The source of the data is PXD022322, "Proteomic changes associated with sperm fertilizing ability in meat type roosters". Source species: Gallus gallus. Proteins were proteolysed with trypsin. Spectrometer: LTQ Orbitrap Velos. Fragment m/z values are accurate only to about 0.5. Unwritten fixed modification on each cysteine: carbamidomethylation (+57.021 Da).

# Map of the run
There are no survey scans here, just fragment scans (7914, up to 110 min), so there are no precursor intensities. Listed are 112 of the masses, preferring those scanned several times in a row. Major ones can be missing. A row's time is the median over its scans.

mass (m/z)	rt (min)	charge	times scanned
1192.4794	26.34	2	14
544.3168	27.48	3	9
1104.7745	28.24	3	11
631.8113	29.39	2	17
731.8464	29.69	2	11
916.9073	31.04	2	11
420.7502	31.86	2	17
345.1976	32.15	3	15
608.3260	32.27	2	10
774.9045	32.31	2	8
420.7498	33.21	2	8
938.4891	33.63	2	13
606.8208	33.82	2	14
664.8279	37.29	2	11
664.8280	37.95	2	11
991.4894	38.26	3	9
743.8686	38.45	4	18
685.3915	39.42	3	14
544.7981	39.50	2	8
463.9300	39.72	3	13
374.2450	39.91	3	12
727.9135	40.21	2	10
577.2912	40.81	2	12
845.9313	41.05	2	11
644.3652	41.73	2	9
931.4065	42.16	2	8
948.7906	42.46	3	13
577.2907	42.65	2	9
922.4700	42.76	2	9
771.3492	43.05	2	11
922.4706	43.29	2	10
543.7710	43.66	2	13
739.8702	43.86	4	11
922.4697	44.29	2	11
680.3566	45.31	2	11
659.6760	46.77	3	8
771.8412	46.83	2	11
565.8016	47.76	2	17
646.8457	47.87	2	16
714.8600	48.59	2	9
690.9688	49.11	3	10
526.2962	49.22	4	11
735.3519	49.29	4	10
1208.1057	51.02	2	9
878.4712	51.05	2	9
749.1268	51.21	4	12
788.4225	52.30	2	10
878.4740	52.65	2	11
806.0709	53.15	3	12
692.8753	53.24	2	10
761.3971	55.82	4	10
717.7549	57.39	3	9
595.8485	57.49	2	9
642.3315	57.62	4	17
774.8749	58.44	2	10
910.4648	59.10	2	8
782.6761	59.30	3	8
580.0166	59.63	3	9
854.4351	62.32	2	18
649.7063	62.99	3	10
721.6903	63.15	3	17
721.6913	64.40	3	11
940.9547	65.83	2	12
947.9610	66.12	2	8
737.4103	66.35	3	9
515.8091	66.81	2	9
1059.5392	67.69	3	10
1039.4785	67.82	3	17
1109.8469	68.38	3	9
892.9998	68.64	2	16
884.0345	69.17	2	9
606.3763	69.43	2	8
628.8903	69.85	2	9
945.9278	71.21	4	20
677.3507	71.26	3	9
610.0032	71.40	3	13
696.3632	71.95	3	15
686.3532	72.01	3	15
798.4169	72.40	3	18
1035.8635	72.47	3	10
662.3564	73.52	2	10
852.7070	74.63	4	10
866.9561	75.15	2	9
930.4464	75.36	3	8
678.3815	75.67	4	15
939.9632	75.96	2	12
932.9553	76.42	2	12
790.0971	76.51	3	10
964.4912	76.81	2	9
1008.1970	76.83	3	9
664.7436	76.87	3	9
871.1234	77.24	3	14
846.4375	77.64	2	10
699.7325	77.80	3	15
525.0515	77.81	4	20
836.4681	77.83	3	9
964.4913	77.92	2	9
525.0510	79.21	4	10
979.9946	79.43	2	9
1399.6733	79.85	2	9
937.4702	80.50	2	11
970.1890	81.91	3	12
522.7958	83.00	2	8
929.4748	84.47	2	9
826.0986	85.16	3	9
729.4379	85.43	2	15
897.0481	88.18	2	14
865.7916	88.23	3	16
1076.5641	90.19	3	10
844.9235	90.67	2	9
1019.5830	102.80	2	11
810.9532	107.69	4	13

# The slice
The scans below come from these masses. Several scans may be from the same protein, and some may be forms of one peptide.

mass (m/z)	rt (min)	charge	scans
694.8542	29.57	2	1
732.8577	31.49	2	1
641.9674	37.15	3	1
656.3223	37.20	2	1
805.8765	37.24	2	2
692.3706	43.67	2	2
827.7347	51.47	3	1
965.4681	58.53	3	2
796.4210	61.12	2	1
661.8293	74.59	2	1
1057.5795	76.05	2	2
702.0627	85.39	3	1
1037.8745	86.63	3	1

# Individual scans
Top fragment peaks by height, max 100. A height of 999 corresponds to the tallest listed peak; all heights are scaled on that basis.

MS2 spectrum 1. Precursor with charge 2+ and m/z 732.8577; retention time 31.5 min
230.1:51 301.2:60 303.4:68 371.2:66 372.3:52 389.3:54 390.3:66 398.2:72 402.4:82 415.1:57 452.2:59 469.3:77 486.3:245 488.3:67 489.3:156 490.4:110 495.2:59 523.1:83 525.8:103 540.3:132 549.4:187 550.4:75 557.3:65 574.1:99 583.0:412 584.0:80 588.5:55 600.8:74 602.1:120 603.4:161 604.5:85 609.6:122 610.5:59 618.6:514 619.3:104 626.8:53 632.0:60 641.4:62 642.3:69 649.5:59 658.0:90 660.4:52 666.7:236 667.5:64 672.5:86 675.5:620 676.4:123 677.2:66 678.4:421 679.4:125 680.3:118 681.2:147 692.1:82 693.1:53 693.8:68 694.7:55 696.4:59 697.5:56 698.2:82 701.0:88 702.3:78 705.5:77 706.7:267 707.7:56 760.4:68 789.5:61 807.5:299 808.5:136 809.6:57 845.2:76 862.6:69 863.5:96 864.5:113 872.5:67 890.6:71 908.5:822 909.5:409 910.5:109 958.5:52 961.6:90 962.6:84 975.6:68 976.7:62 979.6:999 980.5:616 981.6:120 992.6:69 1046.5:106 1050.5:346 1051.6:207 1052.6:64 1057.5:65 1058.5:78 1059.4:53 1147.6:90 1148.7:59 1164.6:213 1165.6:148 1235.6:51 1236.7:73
Best match: DNANAATEEFVKR [99%]
Source protein: Fructose-bisphosphate aldolase (ALDOC, A0A8V1AIR0)
Assignments:
- 230.1: b2
- 301.2: b3
- 303.4: y2
- 398.2: b4-NH3
- 402.4: y3
- 415.1: b4
- 469.3: b5-NH3
- 486.3: b5
- 525.8: y9++
- 540.3: b6-NH3
- 549.4: y4
- 550.4: y4 isotope
- 557.3: b6
- 583.0: y10++
- 618.6: y11++
- 641.4: b7-NH3
- 660.4: y5-H2O
- 675.5: y12++
- 678.4: y5
- 679.4: y5 isotope
- 789.5: y6-H2O
- 807.5: y6
- 808.5: y6 isotope
- 890.6: y7-H2O
- 908.5: y7
- 909.5: y7 isotope
- 961.6: y8-H2O
- 979.6: y8
- 980.5: y8 isotope
- 1046.5: b10-NH3
- 1050.5: y9
- 1051.6: y9 isotope
- 1147.6: y10-NH3
- 1148.7: y10-NH3 isotope
- 1164.6: y10
- 1165.6: y10 isotope
- 1235.6: y11

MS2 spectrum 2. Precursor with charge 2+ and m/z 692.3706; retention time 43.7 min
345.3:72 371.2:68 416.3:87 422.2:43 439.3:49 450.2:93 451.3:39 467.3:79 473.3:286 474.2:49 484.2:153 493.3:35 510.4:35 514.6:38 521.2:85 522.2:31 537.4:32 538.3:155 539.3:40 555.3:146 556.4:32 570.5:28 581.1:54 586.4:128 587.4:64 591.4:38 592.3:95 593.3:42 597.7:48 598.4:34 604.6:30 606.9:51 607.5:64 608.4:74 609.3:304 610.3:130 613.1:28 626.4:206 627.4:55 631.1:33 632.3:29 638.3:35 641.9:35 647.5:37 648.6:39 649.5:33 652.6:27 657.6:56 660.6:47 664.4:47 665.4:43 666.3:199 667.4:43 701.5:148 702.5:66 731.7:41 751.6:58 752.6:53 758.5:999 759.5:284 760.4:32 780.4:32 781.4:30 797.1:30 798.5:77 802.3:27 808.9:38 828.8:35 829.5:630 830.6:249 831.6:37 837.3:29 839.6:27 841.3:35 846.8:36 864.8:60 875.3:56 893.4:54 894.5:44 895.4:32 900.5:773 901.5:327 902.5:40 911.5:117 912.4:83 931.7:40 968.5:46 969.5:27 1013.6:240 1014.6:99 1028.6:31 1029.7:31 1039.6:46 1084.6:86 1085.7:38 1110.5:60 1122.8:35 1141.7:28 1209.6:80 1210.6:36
Best match: GNQALAAGDIGAAVR [99%]
Source protein: Stress-induced-phosphoprotein 1 (STIP1, A0A8V0X7X7)
Assignments:
- 345.3: y3
- 371.2: b4
- 416.3: y4
- 467.3: b5-NH3
- 473.3: y5
- 474.2: y5 isotope
- 484.2: b5
- 537.4: b6-H2O
- 538.3: b6-NH3
- 539.3: b6-NH3 isotope
- 555.3: b6
- 556.4: b6 isotope
- 586.4: y6
- 587.4: y6 isotope
- 608.4: b7-H2O
- 609.3: b7-NH3
- 610.3: b7-NH3 isotope
- 626.4: b7
- 627.4: b7 isotope
- 701.5: y7
- 702.5: y7 isotope
- 758.5: y8
- 759.5: y8 isotope
- 780.4: b9-H2O
- 798.5: b9
- 829.5: y9
- 830.6: y9 isotope
- 900.5: y10
- 901.5: y10 isotope
- 911.5: b10
- 912.4: b10 isotope
- 968.5: b11
- 969.5: b11 isotope
- 1013.6: y11
- 1014.6: y11 isotope
- 1039.6: b12
- 1084.6: y12
- 1085.7: y12 isotope
- 1110.5: b13
- 1209.6: b14
- 1210.6: b14 isotope

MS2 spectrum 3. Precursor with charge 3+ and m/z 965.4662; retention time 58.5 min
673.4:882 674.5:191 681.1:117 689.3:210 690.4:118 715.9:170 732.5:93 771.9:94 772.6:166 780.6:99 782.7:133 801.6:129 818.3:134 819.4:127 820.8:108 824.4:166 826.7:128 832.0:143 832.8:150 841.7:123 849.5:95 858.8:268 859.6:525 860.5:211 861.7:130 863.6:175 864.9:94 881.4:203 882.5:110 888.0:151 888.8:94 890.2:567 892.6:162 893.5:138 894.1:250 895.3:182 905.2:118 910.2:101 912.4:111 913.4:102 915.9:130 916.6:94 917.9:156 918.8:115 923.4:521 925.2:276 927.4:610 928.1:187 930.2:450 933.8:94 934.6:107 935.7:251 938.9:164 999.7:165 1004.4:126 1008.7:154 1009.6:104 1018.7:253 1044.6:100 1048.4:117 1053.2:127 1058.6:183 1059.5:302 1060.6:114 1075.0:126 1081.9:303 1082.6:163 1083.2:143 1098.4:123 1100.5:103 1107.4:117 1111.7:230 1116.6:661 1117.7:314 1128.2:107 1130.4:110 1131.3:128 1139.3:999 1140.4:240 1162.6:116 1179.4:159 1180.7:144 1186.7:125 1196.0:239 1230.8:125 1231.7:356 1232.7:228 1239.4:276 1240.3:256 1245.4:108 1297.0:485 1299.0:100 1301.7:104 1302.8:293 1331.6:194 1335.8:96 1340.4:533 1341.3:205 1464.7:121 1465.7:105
Best match: NTSDSINFYHGVEKADGTVSVPATWAK [99%]
Source protein: Tektin (TEKT5, E1C109)
Assignments:
- 673.4: y6
- 674.5: y6 isotope
- 732.5: b7
- 772.6: y7
- 780.6: y15++
- 859.6: y8
- 860.5: y8 isotope
- 890.2: b16++
- 927.4: y18++
- 1008.7: y19++
- 1018.7: b19++
- 1059.5: y10
- 1060.6: y10 isotope
- 1081.9: y20++
- 1111.7: b21++
- 1116.6: y11
- 1117.7: y11 isotope
- 1139.3: y21++
- 1179.4: b10
- 1196.0: y22++ or b23++
- 1231.7: y12
- 1232.7: y12 isotope
- 1239.4: y23++
- 1297.0: y24++
- 1302.8: y13
- 1335.8: b12
- 1340.4: y25++
- 1464.7: b13
- 1465.7: b13 isotope

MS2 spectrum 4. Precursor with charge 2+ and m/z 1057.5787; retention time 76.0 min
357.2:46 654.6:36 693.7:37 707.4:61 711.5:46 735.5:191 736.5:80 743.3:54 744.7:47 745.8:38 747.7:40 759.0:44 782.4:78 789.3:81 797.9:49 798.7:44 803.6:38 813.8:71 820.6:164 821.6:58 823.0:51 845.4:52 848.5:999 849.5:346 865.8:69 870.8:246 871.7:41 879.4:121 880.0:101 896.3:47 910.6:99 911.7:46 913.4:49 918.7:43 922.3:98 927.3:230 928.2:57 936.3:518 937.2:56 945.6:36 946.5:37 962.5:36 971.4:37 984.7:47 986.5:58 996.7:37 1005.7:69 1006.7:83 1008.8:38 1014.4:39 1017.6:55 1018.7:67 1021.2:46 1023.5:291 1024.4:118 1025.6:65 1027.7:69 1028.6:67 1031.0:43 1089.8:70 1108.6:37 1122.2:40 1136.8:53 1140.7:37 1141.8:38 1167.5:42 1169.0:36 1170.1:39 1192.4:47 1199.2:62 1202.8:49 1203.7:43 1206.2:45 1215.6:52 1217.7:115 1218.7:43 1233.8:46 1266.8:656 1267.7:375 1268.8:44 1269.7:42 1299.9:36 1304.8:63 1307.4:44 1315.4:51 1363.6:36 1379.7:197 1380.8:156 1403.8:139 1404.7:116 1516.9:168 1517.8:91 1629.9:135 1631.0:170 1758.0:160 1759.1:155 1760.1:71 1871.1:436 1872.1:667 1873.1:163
Best match: SNRITYLPSGQSVLLQLPQ [40%]; or SRNITYLPSGQSVLLQLPQ [35%]
Two adjacent residues could be the other way round.
Assignments (top candidate):
- 357.2: y3
- 707.4: a6
- 711.5: y6
- 735.5: b6
- 736.5: b6 isotope
- 820.6: a7
- 848.5: b7
- 849.5: b7 isotope
- 936.3: b17++
- 945.6: b8
- 1217.7: b11
- 1218.7: b11 isotope
- 1266.8: y12
- 1267.7: y12 isotope
- 1304.8: b12
- 1379.7: y13
- 1380.8: y13 isotope
- 1403.8: b13
- 1404.7: b13 isotope
- 1516.9: b14
- 1517.8: b14 isotope
- 1629.9: b15
- 1631.0: b15 isotope
- 1758.0: b16
- 1759.1: b16 isotope
- 1871.1: b17

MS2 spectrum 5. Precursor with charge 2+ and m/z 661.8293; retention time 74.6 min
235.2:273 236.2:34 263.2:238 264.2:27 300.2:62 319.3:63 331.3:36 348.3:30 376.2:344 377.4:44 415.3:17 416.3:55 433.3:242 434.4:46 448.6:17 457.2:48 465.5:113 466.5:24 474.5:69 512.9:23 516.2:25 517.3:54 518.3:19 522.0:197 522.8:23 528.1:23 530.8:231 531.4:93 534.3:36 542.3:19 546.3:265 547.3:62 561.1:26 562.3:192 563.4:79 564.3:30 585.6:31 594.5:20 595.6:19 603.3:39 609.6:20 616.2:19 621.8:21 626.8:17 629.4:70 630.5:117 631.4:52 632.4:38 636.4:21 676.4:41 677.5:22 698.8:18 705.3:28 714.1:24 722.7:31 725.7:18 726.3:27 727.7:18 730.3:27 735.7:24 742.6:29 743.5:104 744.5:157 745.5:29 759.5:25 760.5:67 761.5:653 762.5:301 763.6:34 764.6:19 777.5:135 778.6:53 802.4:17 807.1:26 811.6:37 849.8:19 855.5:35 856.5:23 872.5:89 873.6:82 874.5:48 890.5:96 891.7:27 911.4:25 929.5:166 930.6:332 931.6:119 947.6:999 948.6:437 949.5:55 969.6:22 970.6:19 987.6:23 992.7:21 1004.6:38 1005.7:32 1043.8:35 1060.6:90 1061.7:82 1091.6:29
Best match: DFIWNTLNSGR [99%]
Source protein: Citrate synthase (CS, A0A8V1A0Y3)
Assignments:
- 235.2: a2
- 263.2: b2
- 319.3: y3
- 348.3: a3
- 376.2: b3
- 377.4: b3 isotope
- 416.3: y4-NH3
- 433.3: y4
- 434.4: y4 isotope
- 465.5: y8-H2O++
- 522.0: y9-H2O++
- 530.8: y9++
- 534.3: a4
- 546.3: y5
- 547.3: y5 isotope
- 562.3: b4
- 563.4: b4 isotope
- 629.4: y6-H2O
- 676.4: b5
- 677.5: b5 isotope
- 743.5: y7-H2O
- 744.5: y7-NH3
- 745.5: y7-NH3 isotope
- 759.5: b6-H2O
- 761.5: y7
- 762.5: y7 isotope
- 777.5: b6
- 778.6: b6 isotope
- 872.5: b7-H2O
- 890.5: b7
- 891.7: b7 isotope
- 929.5: y8-H2O
- 947.6: y8
- 948.6: y8 isotope
- 987.6: b8-NH3
- 1004.6: b8
- 1060.6: y9
- 1091.6: b9

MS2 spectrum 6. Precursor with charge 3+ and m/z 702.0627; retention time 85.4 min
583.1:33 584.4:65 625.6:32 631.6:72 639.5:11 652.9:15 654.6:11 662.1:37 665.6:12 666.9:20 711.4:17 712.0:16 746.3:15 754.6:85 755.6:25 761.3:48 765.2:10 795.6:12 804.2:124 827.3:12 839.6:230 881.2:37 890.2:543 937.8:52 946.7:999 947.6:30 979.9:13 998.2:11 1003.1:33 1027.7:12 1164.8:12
Best match: VIITADDVLHSWAVPALGVK [99%]
Source protein: Cytochrome c oxidase subunit 2 (MT-CO2, P18944)
Assignments:
- 584.4: y6
- 666.9: b12-H2O++
- 754.6: y8
- 755.6: y8 isotope
- 761.3: b14++
- 804.2: y15++
- 839.6: y16++
- 881.2: y17-H2O++
- 890.2: y17++
- 937.8: y18-H2O++
- 946.7: y18++
- 1003.1: y19++

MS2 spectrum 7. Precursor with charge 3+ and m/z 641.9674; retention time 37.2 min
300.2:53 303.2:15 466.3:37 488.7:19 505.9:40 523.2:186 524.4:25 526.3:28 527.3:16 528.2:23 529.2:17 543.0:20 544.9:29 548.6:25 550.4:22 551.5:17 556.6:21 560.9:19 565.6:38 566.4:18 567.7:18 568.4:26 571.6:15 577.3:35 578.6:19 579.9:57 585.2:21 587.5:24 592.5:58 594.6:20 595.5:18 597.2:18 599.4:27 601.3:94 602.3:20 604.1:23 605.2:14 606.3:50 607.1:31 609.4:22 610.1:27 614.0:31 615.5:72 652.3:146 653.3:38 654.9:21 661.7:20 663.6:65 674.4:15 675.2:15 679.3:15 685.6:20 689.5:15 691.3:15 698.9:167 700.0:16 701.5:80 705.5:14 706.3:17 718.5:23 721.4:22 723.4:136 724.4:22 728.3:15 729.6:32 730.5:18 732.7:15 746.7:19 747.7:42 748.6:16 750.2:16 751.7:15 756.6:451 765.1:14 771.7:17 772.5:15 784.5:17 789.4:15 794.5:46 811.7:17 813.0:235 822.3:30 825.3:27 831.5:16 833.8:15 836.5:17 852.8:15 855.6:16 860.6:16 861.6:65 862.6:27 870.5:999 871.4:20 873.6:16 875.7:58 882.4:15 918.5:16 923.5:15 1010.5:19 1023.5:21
Best match: ALDLDANCKEAAEGYQR [99%]
Source protein: Stress-induced-phosphoprotein 1 (STIP1, A0A8V0X7X7)
Assignments:
- 300.2: b3
- 466.3: y3
- 523.2: y4
- 524.4: y4 isotope
- 526.3: y9++
- 528.2: b5
- 599.4: b6
- 601.3: b11++
- 606.3: y10++
- 652.3: y5
- 653.3: y5 isotope
- 698.9: y12++
- 701.5: b13++
- 723.4: y6
- 724.4: y6 isotope
- 756.6: y13++
- 794.5: y7
- 813.0: y14++
- 870.5: y15++

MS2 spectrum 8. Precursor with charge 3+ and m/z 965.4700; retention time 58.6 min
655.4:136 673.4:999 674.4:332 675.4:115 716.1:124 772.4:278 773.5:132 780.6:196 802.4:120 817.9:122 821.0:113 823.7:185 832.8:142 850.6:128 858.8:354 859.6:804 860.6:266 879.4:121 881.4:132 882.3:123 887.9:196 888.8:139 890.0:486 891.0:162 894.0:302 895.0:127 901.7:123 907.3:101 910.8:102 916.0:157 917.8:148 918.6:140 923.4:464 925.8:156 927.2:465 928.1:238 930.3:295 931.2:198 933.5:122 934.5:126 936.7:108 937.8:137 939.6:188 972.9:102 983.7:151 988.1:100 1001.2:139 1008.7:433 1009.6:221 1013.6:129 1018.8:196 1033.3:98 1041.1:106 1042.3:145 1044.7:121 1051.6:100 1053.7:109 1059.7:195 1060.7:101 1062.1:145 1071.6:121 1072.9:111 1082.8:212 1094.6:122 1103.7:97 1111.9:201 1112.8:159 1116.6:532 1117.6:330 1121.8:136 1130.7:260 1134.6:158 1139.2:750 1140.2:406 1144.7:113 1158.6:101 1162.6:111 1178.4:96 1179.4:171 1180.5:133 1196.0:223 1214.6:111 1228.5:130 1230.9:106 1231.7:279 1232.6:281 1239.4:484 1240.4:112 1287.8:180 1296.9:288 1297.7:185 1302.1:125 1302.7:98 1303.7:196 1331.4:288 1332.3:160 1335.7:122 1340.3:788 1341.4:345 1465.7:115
The same precursor as scan 3 and at about the same time. The peaks in common include that scan's y13, y15++, y18++, y19++, y21++, y23++, y24++ and y25++.
Best match: NTSDSINFYHGVEKADGTVSVPATWAK [99%]
Source protein: Tektin (TEKT5, E1C109)
Assignments:
- 673.4: y6
- 674.4: y6 isotope
- 772.4: y7
- 773.5: y7 isotope
- 780.6: y15++
- 858.8: y17++
- 859.6: y8
- 860.6: y8 isotope
- 879.4: b8
- 890.0: b16++
- 894.0: y25+++
- 927.2: y18++
- 1008.7: y19++
- 1018.8: b19++
- 1059.7: y10
- 1060.7: y10 isotope
- 1062.1: b20++
- 1116.6: y11
- 1117.6: y11 isotope
- 1139.2: y21++
- 1179.4: b10
- 1180.5: b10 isotope
- 1196.0: y22++ or b23++
- 1231.7: y12
- 1239.4: y23++
- 1296.9: y24++
- 1302.7: y13
- 1335.7: b12
- 1340.3: y25++

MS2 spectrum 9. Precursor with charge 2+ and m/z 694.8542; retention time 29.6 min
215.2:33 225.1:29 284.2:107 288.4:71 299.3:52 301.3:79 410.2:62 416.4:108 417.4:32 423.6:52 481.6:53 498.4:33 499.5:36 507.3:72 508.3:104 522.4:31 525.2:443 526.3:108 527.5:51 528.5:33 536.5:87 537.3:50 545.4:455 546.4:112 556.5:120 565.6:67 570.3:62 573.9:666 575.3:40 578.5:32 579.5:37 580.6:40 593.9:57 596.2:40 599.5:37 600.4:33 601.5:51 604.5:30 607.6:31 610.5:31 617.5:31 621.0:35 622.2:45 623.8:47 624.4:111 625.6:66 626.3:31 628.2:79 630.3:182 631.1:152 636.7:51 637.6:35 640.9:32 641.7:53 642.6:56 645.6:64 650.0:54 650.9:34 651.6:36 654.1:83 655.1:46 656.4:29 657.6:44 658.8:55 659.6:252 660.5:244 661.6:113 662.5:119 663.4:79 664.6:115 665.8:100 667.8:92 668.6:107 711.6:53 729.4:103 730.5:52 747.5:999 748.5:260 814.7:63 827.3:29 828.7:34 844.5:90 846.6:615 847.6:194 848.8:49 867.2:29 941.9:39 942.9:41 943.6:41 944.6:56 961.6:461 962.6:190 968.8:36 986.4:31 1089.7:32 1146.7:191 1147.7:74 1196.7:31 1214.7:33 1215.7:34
Best match: ELGQDVSDEKLR [99%]
Source protein: Citrate synthase (CS, A0A8V1A0Y3)
Assignments:
- 215.2: a2
- 225.1: b2-H2O
- 288.4: y2
- 410.2: b4-H2O
- 416.4: y3
- 417.4: y3 isotope
- 525.2: b5-H2O
- 536.5: y9-H2O++
- 545.4: y4
- 546.4: y4 isotope
- 573.9: y10++
- 624.4: b6-H2O
- 630.3: y11++
- 660.5: y5
- 661.6: y5 isotope
- 729.4: b7
- 747.5: y6
- 748.5: y6 isotope
- 844.5: b8
- 846.6: y7
- 847.6: y7 isotope
- 943.6: y8-H2O
- 944.6: y8-NH3
- 961.6: y8
- 962.6: y8 isotope
- 1089.7: y9
- 1146.7: y10
- 1147.7: y10 isotope
- 1196.7: b11-H2O
- 1214.7: b11

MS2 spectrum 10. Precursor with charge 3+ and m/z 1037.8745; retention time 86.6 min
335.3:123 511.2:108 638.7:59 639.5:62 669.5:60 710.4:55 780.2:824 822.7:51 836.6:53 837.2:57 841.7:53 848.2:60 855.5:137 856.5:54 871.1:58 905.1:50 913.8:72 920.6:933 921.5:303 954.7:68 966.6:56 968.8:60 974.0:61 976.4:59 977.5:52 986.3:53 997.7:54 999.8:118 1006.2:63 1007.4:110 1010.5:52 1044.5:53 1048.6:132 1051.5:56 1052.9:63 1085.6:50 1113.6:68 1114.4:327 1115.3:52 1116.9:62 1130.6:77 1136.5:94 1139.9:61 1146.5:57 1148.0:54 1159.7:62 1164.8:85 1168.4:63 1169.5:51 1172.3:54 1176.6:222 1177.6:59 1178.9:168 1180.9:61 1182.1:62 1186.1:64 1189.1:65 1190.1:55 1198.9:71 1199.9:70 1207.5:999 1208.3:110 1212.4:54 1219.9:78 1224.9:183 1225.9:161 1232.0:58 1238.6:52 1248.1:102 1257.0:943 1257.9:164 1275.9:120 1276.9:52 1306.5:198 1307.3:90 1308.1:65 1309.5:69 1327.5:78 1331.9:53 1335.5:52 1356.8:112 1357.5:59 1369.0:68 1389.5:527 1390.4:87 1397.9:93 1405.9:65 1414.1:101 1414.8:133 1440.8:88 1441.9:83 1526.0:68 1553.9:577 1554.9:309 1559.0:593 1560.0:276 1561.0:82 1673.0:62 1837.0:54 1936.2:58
Best match: GVQDTVVGEGTHFLIPWVQKPIIFDCR [99%]
Source protein: Prohibitin 1 (PHB1, P84173)
Assignments:
- 335.3: y2
- 710.4: y5
- 780.2: y12++
- 836.6: y13++
- 920.6: y7
- 921.5: y7 isotope
- 966.6: y15++
- 968.8: b18++
- 1048.6: y8
- 1085.6: y17++
- 1114.4: y18++
- 1136.5: b21-H2O++
- 1159.7: y9-NH3
- 1176.6: y9
- 1177.6: y9 isotope
- 1178.9: y19++
- 1207.5: y20++
- 1248.1: y21-H2O++ or y21-NH3++
- 1257.0: y21++
- 1275.9: y10
- 1276.9: y10 isotope
- 1306.5: y22++
- 1331.9: b24++
- 1356.8: y23++
- 1389.5: b25++
- 1414.1: y24++
- 1440.8: b14
- 1441.9: b14 isotope
- 1553.9: b15
- 1554.9: b15 isotope
- 1559.0: y12
- 1560.0: y12 isotope
- 1837.0: b17
- 1936.2: b18

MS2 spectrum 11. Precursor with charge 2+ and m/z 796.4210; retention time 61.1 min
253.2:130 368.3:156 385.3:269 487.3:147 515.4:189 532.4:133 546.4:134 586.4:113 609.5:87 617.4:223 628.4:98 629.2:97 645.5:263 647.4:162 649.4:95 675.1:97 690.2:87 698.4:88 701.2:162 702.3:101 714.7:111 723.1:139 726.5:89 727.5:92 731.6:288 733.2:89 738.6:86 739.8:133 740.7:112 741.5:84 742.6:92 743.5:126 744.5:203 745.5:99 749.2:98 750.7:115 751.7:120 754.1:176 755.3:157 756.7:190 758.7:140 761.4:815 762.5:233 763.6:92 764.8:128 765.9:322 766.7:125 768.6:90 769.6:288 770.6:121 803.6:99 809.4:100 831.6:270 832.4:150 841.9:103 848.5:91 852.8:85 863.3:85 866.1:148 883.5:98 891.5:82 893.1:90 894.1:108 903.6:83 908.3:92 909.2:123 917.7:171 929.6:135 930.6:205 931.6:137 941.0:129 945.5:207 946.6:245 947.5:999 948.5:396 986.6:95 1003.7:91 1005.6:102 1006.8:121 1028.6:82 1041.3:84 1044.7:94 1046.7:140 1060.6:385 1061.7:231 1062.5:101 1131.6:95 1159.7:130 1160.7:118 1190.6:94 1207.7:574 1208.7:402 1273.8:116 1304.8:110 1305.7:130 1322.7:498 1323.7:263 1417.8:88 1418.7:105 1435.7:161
Compared with scan 5, this peptide measures about 269.18 Da heavier. The peaks in common include scan 5's y5, y7, y8 and y9. Shifted by that mass: that scan's b2 to 532.4 (b4 here), b3 to 645.5 (b5 here), b4 to 831.6 (b6 here), b5 to 945.5 (b7 here), b7 to 1159.7 (b9 here).
Best match: LRDFIWNTLNSGR [99%]
Source protein: Citrate synthase (CS, A0A8V1A0Y3)
Assignments:
- 253.2: b2-NH3
- 368.3: b3-NH3
- 385.3: b3
- 515.4: b4-NH3
- 532.4: b4
- 546.4: y5
- 617.4: a5
- 628.4: b5-NH3
- 645.5: b5
- 647.4: y6
- 761.4: y7
- 762.5: y7 isotope
- 831.6: b6
- 832.4: b6 isotope
- 945.5: b7
- 947.5: y8
- 948.5: y8 isotope
- 1028.6: b8-H2O
- 1060.6: y9
- 1061.7: y9 isotope
- 1159.7: b9
- 1160.7: b9 isotope
- 1190.6: y10-NH3
- 1207.7: y10
- 1208.7: y10 isotope
- 1273.8: b10
- 1305.7: y11-NH3
- 1322.7: y11
- 1323.7: y11 isotope
- 1417.8: b12

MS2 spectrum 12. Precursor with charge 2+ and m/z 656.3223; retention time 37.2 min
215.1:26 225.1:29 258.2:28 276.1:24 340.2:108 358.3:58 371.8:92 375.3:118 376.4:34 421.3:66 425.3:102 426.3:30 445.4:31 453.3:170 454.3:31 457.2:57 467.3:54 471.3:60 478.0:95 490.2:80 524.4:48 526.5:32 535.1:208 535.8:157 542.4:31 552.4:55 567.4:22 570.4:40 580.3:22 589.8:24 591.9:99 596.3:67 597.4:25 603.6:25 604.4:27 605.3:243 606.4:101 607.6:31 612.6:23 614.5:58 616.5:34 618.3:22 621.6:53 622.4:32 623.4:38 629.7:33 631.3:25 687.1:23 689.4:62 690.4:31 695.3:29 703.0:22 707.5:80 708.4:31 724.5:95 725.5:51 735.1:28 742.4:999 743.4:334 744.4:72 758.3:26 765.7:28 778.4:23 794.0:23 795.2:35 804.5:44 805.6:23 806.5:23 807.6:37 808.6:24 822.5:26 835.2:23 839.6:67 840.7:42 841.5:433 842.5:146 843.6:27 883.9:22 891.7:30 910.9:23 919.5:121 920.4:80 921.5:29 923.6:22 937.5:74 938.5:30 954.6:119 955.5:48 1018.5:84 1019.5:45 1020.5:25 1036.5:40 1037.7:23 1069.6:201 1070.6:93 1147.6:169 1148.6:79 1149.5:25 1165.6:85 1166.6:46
Best match: EIDLVHDDVEK [99%]
Source protein: Tektin (TEKT5, E1C109)
Assignments:
- 215.1: a2
- 225.1: b2-H2O
- 276.1: y2
- 340.2: b3-H2O
- 371.8: y6++
- 375.3: y3
- 376.4: y3 isotope
- 453.3: b4-H2O
- 471.3: b4
- 478.0: y8++
- 490.2: y4
- 552.4: b5-H2O
- 570.4: b5
- 591.9: y10++
- 605.3: y5
- 606.4: y5 isotope
- 689.4: b6-H2O
- 690.4: b6-H2O isotope
- 707.5: b6
- 708.4: b6 isotope
- 724.5: y6-H2O
- 742.4: y6
- 743.4: y6 isotope
- 804.5: b7-H2O
- 805.6: b7-H2O isotope
- 822.5: b7
- 841.5: y7
- 842.5: y7 isotope
- 919.5: b8-H2O
- 920.4: b8-H2O isotope
- 937.5: b8
- 938.5: b8 isotope
- 954.6: y8
- 955.5: y8 isotope
- 1018.5: b9-H2O
- 1019.5: b9-H2O isotope
- 1069.6: y9
- 1070.6: y9 isotope
- 1147.6: b10-H2O
- 1148.6: b10-H2O isotope
- 1165.6: b10
- 1166.6: b10 isotope

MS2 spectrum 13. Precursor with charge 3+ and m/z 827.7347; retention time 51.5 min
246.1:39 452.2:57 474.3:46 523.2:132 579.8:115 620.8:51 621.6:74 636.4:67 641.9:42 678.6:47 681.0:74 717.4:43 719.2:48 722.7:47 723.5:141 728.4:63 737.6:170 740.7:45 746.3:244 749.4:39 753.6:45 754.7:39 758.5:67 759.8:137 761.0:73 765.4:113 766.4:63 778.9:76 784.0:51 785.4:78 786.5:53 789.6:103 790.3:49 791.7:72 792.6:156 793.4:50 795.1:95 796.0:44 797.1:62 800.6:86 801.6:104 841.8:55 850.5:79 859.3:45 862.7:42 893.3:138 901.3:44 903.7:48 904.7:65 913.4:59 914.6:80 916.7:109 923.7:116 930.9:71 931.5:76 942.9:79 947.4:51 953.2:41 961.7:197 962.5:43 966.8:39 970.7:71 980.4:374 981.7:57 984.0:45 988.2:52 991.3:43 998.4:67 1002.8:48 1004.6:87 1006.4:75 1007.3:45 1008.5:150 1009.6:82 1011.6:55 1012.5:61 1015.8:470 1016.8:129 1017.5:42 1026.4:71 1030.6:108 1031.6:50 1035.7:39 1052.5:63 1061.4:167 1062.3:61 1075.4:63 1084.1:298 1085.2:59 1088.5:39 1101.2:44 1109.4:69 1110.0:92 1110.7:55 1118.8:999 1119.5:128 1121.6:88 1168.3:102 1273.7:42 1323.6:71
Best match: DAQHALEQDLSDKNSAHFIDVK [99%]
Source protein: Tektin (TEKT5, E1C109)
Assignments:
- 246.1: y2
- 452.2: b4
- 474.3: y4
- 523.2: b5
- 579.8: y10++
- 636.4: b6
- 681.0: y12++
- 737.6: y13++
- 746.3: b20+++
- 758.5: y6
- 765.4: b7
- 766.4: b7 isotope
- 789.6: y21+++
- 795.1: y14++
- 893.3: b8
- 914.6: y16-H2O++
- 916.7: y8
- 923.7: y16++
- 980.4: y17++
- 1004.6: b18++
- 1008.5: b9
- 1009.6: b9 isotope
- 1012.5: y9-H2O
- 1015.8: y18++
- 1030.6: y9
- 1031.6: y9 isotope
- 1061.4: b19++
- 1084.1: y19++
- 1110.0: b20-NH3++ or b20-H2O++
- 1118.8: b20++
- 1121.6: b10
- 1168.3: b21++
- 1273.7: y11
- 1323.6: b12

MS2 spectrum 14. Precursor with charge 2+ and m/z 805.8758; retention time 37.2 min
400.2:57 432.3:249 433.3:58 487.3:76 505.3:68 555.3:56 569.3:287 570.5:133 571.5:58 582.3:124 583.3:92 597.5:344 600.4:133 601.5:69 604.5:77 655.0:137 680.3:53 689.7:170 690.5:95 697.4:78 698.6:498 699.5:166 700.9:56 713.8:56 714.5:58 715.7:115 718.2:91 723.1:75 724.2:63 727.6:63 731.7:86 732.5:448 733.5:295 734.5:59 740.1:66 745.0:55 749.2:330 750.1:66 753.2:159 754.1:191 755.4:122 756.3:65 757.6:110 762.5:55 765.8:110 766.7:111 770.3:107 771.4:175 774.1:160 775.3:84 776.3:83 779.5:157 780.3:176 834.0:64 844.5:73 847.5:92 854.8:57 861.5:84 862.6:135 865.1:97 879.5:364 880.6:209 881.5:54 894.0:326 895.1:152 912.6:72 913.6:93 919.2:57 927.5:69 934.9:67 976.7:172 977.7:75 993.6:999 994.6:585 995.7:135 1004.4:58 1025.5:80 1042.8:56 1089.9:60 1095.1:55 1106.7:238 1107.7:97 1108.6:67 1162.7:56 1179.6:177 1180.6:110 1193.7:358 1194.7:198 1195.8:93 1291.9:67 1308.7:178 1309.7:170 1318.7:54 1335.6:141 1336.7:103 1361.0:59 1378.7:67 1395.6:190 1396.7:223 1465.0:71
Relative to scan 3, this peptide measures about 1283.64 Da lighter. The peaks in common include scan 3's b10 and b12. Moved by the same mass, divided by the ion's charge: scan 3's y23++ to 597.5 (y10++ here), y24++ to 655.0 (y11++ here), y25++ to 698.6 (y12++ here).
Best match: NTSDSINFYHGVEK [99%]
Source protein: Tektin (TEKT5, E1C109)
Assignments:
- 400.2: b4-H2O
- 432.3: y4
- 433.3: y4 isotope
- 487.3: b5-H2O
- 505.3: b5
- 569.3: y5
- 570.5: y5 isotope
- 597.5: y10++
- 655.0: y11++
- 698.6: y12++
- 732.5: y6
- 749.2: y13++
- 861.5: b8-H2O or y7-H2O
- 879.5: y7
- 880.6: y7 isotope
- 993.6: y8
- 994.6: y8 isotope
- 1025.5: b9-NH3
- 1106.7: y9
- 1107.7: y9 isotope
- 1162.7: b10-NH3
- 1179.6: b10
- 1180.6: b10 isotope
- 1193.7: y10
- 1194.7: y10 isotope
- 1308.7: y11
- 1309.7: y11 isotope
- 1318.7: b12-NH3
- 1335.6: b12
- 1336.7: b12 isotope
- 1378.7: y12-NH3
- 1395.6: y12

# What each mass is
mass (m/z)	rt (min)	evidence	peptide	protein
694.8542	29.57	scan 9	ELGQDVSDEKLR	Citrate synthase (A0A8V1A0Y3)
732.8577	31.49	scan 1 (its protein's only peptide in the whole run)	DNANAATEEFVKR	ALDOC (rests on one peptide)
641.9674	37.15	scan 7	ALDLDANCKEAAEGYQR	STIP1
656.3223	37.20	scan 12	EIDLVHDDVEK	TEKT5
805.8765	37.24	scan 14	NTSDSINFYHGVEK	TEKT5
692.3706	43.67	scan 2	GNQALAAGDIGAAVR	STIP1
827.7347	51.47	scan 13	DAQHALEQDLSDKNSAHFIDVK	TEKT5
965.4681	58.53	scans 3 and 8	NTSDSINFYHGVEKADGTVSVPATWAK	TEKT5
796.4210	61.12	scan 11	LRDFIWNTLNSGR	Citrate synthase (A0A8V1A0Y3)
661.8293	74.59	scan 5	DFIWNTLNSGR	Citrate synthase (A0A8V1A0Y3)
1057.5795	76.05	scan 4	SNRITYLPSGQSVLLQLPQ (only a guess)	-
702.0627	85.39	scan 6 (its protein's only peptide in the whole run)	VIITADDVLHSWAVPALGVK	MT-CO2 (rests on one peptide)
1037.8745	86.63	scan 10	GVQDTVVGEGTHFLIPWVQKPIIFDCR	PHB1

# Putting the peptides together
- Scans 2 and 7: 2 peptides of Stress-induced-phosphoprotein 1 (STIP1, A0A8V0X7X7). These scans cover residues 18-32 and 452-468 of its 541 residues.
- Scans 3, 8, 12, 13 and 14: 4 peptides of Tektin (TEKT5, E1C109). These scans cover residues 201-211, 243-264 and 270-296 of its 483 residues.
- Scans 5, 9 and 11: 3 peptides of Citrate synthase (CS, A0A8V1A0Y3). These scans cover residues 322-344 of its 511 residues.